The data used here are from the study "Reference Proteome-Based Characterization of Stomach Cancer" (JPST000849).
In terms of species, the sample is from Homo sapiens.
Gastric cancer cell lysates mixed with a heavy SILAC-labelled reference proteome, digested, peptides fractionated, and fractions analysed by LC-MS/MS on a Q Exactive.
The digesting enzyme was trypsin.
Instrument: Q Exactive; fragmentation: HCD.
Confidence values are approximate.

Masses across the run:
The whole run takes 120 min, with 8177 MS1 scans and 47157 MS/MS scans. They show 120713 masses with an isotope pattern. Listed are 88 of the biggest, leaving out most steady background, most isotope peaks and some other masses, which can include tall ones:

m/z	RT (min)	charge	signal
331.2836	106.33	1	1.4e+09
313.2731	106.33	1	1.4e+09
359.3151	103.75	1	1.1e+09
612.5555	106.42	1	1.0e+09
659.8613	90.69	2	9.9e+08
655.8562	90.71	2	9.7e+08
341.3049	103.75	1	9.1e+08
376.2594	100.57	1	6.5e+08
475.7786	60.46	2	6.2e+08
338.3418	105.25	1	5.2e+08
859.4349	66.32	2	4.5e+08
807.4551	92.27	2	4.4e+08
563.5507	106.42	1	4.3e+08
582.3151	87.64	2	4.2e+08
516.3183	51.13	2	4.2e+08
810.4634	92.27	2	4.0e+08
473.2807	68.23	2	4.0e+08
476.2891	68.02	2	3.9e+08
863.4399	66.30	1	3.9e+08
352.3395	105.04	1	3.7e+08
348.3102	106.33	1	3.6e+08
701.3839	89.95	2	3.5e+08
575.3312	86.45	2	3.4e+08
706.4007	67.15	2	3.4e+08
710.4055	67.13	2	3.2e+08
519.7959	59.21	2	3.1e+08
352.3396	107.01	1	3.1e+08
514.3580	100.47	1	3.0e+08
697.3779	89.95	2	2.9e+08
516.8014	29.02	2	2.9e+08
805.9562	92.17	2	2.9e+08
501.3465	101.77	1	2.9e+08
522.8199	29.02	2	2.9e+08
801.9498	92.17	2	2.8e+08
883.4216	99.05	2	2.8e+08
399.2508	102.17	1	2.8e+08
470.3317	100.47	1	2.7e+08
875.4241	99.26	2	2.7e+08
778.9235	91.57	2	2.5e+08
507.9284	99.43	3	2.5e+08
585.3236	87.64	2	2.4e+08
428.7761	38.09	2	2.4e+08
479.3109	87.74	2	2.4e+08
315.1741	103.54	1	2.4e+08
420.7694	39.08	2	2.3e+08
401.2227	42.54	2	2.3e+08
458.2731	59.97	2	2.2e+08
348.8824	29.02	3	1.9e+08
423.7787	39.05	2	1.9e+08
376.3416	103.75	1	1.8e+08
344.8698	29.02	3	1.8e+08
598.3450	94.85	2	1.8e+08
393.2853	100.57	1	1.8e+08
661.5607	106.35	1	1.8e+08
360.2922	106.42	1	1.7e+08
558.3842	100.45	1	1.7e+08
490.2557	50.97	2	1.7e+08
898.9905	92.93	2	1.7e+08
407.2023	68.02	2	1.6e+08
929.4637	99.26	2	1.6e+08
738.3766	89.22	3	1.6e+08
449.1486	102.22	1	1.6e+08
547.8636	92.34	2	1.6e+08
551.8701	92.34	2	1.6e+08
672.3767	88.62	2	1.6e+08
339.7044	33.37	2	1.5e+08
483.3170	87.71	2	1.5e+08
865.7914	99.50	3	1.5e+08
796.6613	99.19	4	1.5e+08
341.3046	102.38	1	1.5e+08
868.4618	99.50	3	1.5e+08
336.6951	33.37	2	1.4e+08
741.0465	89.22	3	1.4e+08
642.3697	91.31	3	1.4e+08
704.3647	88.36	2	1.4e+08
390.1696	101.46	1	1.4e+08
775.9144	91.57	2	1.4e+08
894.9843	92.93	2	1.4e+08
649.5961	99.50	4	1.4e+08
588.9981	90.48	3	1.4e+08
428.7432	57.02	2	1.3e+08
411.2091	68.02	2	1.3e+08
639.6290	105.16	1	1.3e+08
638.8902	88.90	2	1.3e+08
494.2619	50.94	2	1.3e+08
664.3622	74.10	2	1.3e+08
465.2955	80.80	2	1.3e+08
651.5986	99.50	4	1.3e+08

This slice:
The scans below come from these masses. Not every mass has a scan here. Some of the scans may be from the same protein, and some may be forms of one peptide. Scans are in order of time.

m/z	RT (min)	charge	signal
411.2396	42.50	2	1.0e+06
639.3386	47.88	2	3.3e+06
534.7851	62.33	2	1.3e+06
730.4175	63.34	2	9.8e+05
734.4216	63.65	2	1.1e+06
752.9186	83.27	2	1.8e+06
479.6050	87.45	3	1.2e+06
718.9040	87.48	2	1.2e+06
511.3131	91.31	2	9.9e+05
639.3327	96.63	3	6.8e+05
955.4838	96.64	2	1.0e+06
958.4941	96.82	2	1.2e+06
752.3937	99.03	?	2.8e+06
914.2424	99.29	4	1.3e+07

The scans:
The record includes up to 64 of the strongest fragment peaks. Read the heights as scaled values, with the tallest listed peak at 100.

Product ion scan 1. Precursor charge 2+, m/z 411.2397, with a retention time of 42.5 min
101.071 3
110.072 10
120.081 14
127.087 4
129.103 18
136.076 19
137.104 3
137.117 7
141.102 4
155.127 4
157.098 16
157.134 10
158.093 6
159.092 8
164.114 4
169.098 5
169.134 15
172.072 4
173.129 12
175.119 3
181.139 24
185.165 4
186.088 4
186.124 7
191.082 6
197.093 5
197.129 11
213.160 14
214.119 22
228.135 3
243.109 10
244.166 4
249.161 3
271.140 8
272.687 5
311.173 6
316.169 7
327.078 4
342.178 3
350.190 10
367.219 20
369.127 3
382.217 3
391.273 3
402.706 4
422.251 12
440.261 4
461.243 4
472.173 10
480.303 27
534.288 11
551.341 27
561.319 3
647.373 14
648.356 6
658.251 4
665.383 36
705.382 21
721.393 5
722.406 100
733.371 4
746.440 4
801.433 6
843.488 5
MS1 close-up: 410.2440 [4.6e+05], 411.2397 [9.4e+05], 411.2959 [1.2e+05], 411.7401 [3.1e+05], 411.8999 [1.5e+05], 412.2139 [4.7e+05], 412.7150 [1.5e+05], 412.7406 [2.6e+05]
ID: VGNALWR(+6.02)
P(correct): 99%
Other possibilities: n/a
Fragment matches: 181.14 y1 | 367.22 y2 | 480.30 y3 | 551.34 y4 | 665.38 y5 | 722.41 y6 | 157.10 b2 | 271.14 b3 | 342.18 b4 | 164.11 y1-NH3 | 350.19 y2-NH3 | 648.36 y5-NH3 | 705.38 y6-NH3 | 129.10 a2 | 158.09 internal NA-CO | 172.07 internal GN | 186.09 internal NA | 243.11 internal GNA | 159.09 Imm-W

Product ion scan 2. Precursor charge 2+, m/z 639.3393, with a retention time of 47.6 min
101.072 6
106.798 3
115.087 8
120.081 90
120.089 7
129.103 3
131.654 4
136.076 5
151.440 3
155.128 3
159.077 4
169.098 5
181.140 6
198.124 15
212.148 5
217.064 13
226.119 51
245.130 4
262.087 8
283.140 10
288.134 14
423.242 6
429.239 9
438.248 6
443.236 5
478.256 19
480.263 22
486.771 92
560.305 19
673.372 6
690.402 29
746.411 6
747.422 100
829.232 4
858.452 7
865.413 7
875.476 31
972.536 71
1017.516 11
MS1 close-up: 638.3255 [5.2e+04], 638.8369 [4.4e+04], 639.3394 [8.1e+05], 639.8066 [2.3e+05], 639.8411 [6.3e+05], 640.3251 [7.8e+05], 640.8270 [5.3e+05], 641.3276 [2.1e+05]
ID: ASFPQGPIGGANR(+6.02)
P(correct): 99%
Other possibilities: n/a
Fragment matches: 181.14 y1 | 423.24 y4 | 480.26 y5 | 690.40 y7 | 747.42 y8 | 875.48 y9 | 438.25 y9^2 | 972.54 y10 | 486.77 y10^2 | 560.31 y11^2 | 159.08 b2 | 673.37 y7-NH3 | 858.45 y9-NH3 | 478.26 y10-NH3^2 | 288.13 b3-H2O | 198.12 internal PQ-CO | 226.12 internal PQ | 245.13 internal FP | 283.14 internal PQG | 101.07 Imm-Q | 120.08 Imm-F

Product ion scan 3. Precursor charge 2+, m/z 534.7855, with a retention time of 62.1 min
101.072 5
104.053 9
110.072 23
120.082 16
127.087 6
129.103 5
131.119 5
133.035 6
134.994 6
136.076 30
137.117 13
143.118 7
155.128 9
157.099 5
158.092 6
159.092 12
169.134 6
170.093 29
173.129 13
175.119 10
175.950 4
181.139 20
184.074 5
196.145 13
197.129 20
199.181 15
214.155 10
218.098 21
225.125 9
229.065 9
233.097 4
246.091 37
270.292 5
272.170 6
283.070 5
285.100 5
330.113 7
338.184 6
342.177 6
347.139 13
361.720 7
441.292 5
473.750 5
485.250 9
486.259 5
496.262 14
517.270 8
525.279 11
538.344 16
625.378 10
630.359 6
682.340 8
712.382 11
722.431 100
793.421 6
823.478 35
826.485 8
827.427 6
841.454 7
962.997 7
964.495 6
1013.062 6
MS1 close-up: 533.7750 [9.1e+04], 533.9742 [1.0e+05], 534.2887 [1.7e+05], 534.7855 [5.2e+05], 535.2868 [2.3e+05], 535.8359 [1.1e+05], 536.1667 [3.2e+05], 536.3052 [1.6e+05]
ID: NMTPSPFLR(+6.02)
P(correct): 99%
Other possibilities: n/a
Fragment matches: 181.14 y1 | 441.29 y3 | 538.34 y4 | 625.38 y5 | 722.43 y6 | 361.72 y6^2 | 823.48 y7 | 246.09 b2 | 347.14 b3 | 229.07 b2-NH3 | 330.11 b3-NH3 | 218.10 a2 | 233.10 internal MT | 104.05 Imm-M | 120.08 Imm-F

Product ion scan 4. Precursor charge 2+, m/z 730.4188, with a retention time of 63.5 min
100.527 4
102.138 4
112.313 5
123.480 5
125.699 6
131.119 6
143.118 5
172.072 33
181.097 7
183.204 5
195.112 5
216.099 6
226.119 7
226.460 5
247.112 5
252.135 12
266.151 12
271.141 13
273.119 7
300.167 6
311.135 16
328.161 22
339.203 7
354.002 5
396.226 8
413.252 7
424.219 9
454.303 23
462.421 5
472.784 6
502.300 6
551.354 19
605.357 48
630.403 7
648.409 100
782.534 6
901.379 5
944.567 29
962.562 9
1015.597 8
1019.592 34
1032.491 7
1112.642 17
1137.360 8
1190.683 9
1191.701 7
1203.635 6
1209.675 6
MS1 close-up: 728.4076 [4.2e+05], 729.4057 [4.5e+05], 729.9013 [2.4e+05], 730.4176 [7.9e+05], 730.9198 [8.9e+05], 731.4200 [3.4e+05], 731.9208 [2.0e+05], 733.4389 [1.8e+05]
ID: GNVGIGGSAVPPPPIK
P(correct): 99%
Other possibilities: n/a
Fragment matches: 454.30 y4 | 551.35 y5 | 648.41 y6 | 962.56 y10 | 1019.59 y11 | 172.07 b2 | 271.14 b3 | 328.16 b4 | 944.57 y10-H2O | 472.78 y10-H2O^2 | 311.14 b4-NH3 | 424.22 b5-NH3 | 300.17 a4 | 195.11 internal PP | 216.10 internal GSA | 273.12 internal GGSA | 502.30 internal PPPPI

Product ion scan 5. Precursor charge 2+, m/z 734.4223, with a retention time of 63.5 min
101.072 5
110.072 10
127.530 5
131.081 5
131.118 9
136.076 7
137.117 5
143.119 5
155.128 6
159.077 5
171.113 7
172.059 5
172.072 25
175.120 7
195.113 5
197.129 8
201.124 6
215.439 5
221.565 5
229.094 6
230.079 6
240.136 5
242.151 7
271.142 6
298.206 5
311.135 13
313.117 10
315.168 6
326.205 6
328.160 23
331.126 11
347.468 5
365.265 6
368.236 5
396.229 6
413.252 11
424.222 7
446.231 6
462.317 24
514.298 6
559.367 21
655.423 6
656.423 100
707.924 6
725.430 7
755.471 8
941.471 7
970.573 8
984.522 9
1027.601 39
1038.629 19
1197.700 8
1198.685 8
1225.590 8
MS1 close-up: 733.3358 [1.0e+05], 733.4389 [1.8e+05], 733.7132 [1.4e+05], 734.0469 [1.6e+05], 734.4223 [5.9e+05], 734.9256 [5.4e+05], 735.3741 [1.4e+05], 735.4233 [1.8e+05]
Relative to scan 4, this peptide measures about 8.01 Da heavier. Shared peaks include scan 4's b2, b3 and b4. Shifted by that mass: scan 4's y4 to 462.32, y5 to 559.37, y6 to 656.42, y10 to 970.57, y11 to 1027.60.
ID: GNVGIGGSAVPPPPIK(+8.01)
P(correct): 99%
Other possibilities: n/a
Fragment matches: 155.13 y1 | 365.27 y3 | 462.32 y4 | 559.37 y5 | 656.42 y6 | 970.57 y10 | 1027.60 y11 | 514.30 y11^2 | 1197.70 y13 | 172.07 b2 | 271.14 b3 | 328.16 b4 | 137.12 y1-H2O | 311.14 b4-NH3 | 424.22 b5-NH3 | 725.43 prec-H2O^2 | 131.08 internal SA-CO | 143.12 internal GI-CO | 159.08 internal SA | 171.11 internal GI | 195.11 internal PP | 197.13 internal VP | 315.17 internal IGGS

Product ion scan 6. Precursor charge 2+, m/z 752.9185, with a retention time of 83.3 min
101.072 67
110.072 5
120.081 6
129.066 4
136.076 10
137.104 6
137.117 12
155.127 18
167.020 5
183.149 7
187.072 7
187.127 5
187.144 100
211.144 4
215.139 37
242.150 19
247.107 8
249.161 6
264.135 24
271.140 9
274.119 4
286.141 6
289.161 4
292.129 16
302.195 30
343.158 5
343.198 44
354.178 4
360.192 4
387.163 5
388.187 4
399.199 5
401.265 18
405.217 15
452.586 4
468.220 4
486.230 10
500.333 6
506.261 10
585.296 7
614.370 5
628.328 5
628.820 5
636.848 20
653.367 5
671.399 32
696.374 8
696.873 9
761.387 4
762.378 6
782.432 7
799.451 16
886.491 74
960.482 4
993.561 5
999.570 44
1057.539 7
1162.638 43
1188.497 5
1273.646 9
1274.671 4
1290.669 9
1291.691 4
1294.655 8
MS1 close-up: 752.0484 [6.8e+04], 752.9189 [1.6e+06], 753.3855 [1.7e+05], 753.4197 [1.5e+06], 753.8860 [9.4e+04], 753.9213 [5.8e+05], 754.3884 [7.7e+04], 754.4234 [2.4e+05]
ID: TLQYLSQGNVVFK(+8.01)
P(correct): 99%
Other possibilities: n/a
Fragment matches: 155.13 y1 | 302.20 y2 | 401.27 y3 | 500.33 y4 | 614.37 y5 | 671.40 y6 | 799.45 y7 | 886.49 y8 | 999.57 y9 | 1162.64 y10 | 215.14 b2 | 343.20 b3 | 506.26 b4 | 137.12 y1-H2O | 782.43 y7-NH3 | 636.85 y11-H2O^2 | 187.14 a2 | 242.15 internal LQ | 264.14 internal QY-CO | 271.14 internal GNV | 292.13 internal QY | 387.16 internal SQGN | 399.20 internal QGNV | 101.07 Imm-Q | 120.08 Imm-F | 136.08 Imm-Y

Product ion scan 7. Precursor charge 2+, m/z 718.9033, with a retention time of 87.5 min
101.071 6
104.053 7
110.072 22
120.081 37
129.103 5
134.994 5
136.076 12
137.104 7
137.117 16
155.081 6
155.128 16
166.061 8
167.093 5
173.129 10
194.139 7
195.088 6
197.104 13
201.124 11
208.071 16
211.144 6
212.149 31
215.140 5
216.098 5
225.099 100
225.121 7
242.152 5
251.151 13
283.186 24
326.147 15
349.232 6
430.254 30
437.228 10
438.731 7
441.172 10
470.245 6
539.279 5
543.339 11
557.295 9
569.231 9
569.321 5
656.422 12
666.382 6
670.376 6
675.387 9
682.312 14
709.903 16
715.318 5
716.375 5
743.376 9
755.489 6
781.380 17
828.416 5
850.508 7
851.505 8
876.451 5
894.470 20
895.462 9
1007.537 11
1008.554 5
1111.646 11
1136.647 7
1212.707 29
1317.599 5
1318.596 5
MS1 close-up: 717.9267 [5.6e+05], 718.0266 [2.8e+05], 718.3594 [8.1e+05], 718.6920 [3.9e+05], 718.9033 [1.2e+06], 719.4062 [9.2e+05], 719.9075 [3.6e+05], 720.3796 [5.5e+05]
ID: SHTDQLVLIFAGK(+8.01)
P(correct): 99%
Other possibilities: n/a
Fragment matches: 155.13 y1 | 212.15 y2 | 283.19 y3 | 430.25 y4 | 543.34 y5 | 656.42 y6 | 755.49 y7 | 1212.71 y11 | 675.39 y12^2 | 225.10 b2 | 326.15 b3 | 441.17 b4 | 569.23 b5 | 682.31 b6 | 781.38 b7 | 894.47 b8 | 137.12 y1-H2O | 194.14 y2-H2O | 666.38 y12-H2O^2 | 876.45 b8-H2O | 438.73 b8-H2O^2 | 197.10 a2 | 709.90 prec-H2O^2 | 242.15 internal QL | 101.07 Imm-Q | 110.07 Imm-H | 120.08 Imm-F

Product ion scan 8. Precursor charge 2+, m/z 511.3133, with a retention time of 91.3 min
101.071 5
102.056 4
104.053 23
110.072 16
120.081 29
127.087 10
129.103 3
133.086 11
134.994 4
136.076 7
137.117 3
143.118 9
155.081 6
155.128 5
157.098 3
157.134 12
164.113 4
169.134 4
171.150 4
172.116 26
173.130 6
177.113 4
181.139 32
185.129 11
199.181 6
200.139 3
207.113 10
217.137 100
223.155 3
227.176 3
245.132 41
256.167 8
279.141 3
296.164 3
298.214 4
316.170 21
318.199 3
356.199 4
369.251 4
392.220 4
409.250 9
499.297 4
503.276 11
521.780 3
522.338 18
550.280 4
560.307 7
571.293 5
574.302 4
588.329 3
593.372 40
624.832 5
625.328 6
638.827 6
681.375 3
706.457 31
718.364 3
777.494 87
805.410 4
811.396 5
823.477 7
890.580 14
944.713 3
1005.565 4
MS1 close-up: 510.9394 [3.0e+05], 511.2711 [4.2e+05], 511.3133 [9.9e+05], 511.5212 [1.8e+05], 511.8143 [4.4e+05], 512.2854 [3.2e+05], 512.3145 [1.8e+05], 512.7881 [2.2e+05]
ID: MLALALLDR(+6.02)
P(correct): 99%
Other possibilities: n/a
Fragment matches: 181.14 y1 | 296.16 y2 | 409.25 y3 | 522.34 y4 | 593.37 y5 | 706.46 y6 | 777.49 y7 | 890.58 y8 | 245.13 b2 | 316.17 b3 | 164.11 y1-NH3 | 279.14 y2-NH3 | 392.22 y3-NH3 | 823.48 b8-H2O | 217.14 a2 | 157.13 internal LA-CO | 185.13 internal LA | 199.18 internal LL-CO | 227.18 internal LL | 256.17 internal ALA | 298.21 internal LAL | 369.25 internal LALA | 104.05 Imm-M

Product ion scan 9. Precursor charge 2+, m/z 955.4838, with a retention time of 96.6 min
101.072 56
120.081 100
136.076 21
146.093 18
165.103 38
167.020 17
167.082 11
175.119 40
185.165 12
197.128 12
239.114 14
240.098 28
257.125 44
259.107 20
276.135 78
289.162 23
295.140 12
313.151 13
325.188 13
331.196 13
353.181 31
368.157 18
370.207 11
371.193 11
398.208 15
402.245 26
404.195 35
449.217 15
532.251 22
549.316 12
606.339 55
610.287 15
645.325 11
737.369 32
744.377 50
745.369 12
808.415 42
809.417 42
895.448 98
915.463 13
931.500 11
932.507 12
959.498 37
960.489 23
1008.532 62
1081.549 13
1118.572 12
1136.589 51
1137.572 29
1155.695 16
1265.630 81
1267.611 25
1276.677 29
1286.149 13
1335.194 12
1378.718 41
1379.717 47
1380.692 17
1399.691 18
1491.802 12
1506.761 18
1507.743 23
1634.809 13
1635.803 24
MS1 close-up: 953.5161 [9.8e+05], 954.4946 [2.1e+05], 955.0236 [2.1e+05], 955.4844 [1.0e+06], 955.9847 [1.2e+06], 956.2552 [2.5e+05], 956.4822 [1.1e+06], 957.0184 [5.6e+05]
ID: FQQQLEQLSAMGFLNR
P(correct): 99%
Other possibilities: n/a
Fragment matches: 175.12 y1 | 289.16 y2 | 402.25 y3 | 549.32 y4 | 606.34 y5 | 737.37 y6 | 808.42 y7 | 895.45 y8 | 1008.53 y9 | 1136.59 y10 | 1265.63 y11 | 1378.72 y12 | 1506.76 y13 | 276.14 b2 | 404.20 b3 | 532.25 b4 | 1118.57 y10-H2O | 745.37 y13-NH3^2 | 809.42 y14-NH3^2 | 259.11 b2-NH3 | 257.13 internal QQ | 353.18 internal QLE-H2O | 370.21 internal QQL | 371.19 internal QLE | 101.07 Imm-Q | 120.08 Imm-F | 1379.72 y12 13C

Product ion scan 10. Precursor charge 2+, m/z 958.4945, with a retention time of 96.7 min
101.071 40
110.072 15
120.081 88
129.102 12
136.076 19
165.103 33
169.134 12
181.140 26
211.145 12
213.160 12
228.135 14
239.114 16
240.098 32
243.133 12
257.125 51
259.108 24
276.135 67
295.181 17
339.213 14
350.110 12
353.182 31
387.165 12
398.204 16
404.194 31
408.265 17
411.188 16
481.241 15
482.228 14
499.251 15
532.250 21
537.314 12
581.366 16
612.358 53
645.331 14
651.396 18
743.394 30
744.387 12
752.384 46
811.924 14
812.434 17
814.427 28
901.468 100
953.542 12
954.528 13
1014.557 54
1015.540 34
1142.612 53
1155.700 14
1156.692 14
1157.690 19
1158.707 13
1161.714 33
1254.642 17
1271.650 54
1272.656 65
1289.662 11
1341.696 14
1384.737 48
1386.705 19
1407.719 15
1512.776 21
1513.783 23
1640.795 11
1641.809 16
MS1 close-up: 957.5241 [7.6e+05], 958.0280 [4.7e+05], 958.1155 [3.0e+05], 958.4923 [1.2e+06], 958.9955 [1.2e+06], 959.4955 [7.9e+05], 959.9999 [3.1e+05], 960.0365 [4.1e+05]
Relative to scan 9, this peptide measures about 6.02 Da heavier. Shared peaks include that scan's b2, b3 and b4. Shifted by that mass: scan 9's y1 to 181.14, y2 to 295.18, y3 to 408.27, y5 to 612.36, y6 to 743.39.
ID: FQQQLEQLSAMGFLNR(+6.02)
P(correct): 99%
Other possibilities: n/a
Fragment matches: 181.14 y1 | 295.18 y2 | 408.27 y3 | 612.36 y5 | 743.39 y6 | 814.43 y7 | 901.47 y8 | 1014.56 y9 | 1142.61 y10 | 1271.65 y11 | 1384.74 y12 | 1512.78 y13 | 276.14 b2 | 404.19 b3 | 532.25 b4 | 645.33 b5 | 1015.54 b8 | 1254.64 y11-NH3 | 811.92 y14-H2O^2 | 259.11 b2-NH3 | 387.17 b3-NH3 | 228.14 internal LN | 243.13 internal LE | 257.13 internal QQ | 499.25 internal QQLE | 101.07 Imm-Q | 120.08 Imm-F | 1272.66 y11 13C | 1513.78 y13 13C

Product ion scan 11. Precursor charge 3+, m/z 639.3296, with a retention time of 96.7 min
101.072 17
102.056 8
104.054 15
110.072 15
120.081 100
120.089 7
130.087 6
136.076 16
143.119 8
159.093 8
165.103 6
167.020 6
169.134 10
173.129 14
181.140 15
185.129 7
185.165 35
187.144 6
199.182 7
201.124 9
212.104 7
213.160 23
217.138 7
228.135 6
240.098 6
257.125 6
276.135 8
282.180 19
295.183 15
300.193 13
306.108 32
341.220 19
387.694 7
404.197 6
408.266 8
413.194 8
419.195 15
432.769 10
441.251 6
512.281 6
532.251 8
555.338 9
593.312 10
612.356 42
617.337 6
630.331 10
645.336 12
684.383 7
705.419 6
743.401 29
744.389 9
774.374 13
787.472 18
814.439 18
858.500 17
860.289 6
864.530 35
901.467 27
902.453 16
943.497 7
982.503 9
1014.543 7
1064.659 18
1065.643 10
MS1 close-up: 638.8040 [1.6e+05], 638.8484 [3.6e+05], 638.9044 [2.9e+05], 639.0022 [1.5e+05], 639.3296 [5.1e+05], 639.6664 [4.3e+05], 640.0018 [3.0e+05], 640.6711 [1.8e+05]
The same neutral mass as scan 10, in a different charge state and at about the same time. Shared peaks include that scan's y1, y2, y3, y5, y6, y7, y8 and y9.
ID: FQQQLEQLSAMGFLNR(+6.02)
P(correct): 99%
Other possibilities: n/a
Fragment matches: 181.14 y1 | 295.18 y2 | 408.27 y3 | 555.34 y4 | 612.36 y5 | 743.40 y6 | 814.44 y7 | 901.47 y8 | 1014.54 y9 | 276.14 b2 | 404.20 b3 | 532.25 b4 | 645.34 b5 | 774.37 b6 | 902.45 b7 | 101.07 Imm-Q | 102.06 Imm-E | 104.05 Imm-M | 120.08 Imm-F

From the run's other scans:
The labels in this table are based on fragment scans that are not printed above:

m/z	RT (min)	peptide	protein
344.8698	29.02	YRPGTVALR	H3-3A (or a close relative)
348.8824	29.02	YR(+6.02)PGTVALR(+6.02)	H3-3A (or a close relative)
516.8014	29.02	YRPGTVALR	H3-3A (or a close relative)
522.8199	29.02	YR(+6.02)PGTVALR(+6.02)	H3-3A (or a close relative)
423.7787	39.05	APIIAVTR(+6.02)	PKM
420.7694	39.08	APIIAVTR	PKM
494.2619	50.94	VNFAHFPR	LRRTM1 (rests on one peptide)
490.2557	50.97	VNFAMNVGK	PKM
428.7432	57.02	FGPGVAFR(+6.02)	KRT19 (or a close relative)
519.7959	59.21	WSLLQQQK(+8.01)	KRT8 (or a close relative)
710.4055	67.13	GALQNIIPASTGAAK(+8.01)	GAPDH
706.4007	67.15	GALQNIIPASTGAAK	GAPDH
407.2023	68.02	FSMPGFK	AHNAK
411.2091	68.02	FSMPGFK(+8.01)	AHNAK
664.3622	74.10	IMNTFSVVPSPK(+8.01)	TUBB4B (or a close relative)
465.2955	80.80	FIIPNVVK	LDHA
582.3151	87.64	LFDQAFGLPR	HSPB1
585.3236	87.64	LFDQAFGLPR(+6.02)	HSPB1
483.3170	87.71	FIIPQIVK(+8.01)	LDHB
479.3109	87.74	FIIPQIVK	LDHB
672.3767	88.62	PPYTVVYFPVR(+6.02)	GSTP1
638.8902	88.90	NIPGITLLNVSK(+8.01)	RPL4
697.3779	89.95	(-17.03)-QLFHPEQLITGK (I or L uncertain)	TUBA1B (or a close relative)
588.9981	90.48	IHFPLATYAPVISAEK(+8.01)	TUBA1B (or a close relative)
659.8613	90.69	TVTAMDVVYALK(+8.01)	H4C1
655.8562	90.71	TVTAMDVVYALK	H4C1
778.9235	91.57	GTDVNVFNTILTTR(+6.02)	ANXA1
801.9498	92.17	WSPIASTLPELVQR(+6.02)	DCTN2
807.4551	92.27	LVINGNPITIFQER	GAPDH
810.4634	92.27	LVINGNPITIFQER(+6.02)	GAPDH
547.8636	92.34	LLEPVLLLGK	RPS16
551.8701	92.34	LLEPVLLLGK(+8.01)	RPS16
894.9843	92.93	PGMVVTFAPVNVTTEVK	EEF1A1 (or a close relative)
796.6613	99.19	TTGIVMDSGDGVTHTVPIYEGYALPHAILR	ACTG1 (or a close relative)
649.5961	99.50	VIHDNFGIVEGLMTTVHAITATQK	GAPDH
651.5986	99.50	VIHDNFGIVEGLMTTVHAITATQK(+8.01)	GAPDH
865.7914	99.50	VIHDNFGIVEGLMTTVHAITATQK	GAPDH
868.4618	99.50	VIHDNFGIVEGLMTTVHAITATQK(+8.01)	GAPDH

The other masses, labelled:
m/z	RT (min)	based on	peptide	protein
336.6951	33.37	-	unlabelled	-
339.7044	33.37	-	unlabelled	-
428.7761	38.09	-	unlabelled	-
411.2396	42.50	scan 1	VGNALWR(+6.02)	NUP205
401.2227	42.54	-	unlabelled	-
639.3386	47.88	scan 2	ASFPQGPIGGANR(+6.02)	LYPLA1
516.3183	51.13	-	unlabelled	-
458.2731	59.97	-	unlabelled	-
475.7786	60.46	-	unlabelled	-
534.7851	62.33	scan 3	NMTPSPFLR(+6.02)	MRPS25
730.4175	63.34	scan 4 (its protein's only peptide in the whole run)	GNVGIGGSAVPPPPIK	YTHDF3 (rests on one peptide)
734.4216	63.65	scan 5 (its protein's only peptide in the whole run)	GNVGIGGSAVPPPPIK(+8.01)	YTHDF3 (rests on one peptide)
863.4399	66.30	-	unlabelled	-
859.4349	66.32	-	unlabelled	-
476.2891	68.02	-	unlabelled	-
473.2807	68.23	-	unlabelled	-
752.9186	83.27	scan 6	TLQYLSQGNVVFK(+8.01)	MRPS25
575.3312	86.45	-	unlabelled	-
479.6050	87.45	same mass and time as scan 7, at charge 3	SHTDQLVLIFAGK(+8.01)	UBQLN1
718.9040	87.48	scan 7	SHTDQLVLIFAGK(+8.01)	UBQLN1
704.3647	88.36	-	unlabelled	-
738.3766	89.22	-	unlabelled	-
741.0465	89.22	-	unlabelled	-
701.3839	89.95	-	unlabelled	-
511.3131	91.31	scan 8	MLALALLDR(+6.02)	NUP205
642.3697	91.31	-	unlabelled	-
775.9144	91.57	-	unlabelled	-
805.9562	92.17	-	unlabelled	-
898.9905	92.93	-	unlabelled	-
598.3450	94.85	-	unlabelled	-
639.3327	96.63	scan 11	FQQQLEQLSAMGFLNR(+6.02)	UBQLN1
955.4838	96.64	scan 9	FQQQLEQLSAMGFLNR	UBQLN1
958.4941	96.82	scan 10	FQQQLEQLSAMGFLNR(+6.02)	UBQLN1
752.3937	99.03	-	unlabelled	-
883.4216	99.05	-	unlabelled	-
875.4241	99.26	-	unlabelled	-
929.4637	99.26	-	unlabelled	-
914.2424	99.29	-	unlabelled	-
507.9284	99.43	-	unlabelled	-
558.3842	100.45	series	probably a PEG-type polymer or detergent, one of a series with steps of C2H4O	-
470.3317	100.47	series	probably a PEG-type polymer or detergent, one of a series with steps of C2H4O	-
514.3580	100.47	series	probably a PEG-type polymer or detergent, one of a series with steps of C2H4O	-
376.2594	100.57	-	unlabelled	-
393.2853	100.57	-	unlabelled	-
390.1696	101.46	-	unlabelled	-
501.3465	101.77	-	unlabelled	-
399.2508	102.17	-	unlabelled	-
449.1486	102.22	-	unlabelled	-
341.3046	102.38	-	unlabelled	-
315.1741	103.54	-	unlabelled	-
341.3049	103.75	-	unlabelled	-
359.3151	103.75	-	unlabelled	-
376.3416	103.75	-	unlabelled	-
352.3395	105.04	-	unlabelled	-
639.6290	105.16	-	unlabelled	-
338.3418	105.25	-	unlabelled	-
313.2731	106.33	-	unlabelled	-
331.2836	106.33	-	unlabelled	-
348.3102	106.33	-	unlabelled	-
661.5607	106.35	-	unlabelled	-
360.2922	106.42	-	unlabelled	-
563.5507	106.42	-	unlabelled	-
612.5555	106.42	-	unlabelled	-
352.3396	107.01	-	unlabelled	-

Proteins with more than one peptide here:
- Scans 1 and 8: 2 peptides of Nuclear pore complex protein Nup205 (NUP205, Q92621). These scans cover residues 24-30 and 1494-1502 of its 2012 residues.
- Scans 3 and 6: 2 peptides of Small ribosomal subunit protein mS25 (MRPS25, P82663). These scans cover residues 12-24 and 69-77 of its 173 residues.
- Scans 7, 9, 10 and 11: 2 peptides of Ubiquilin-1 (UBQLN1, Q9UMX0). These scans cover residues 71-83 and 547-562 of its 589 residues.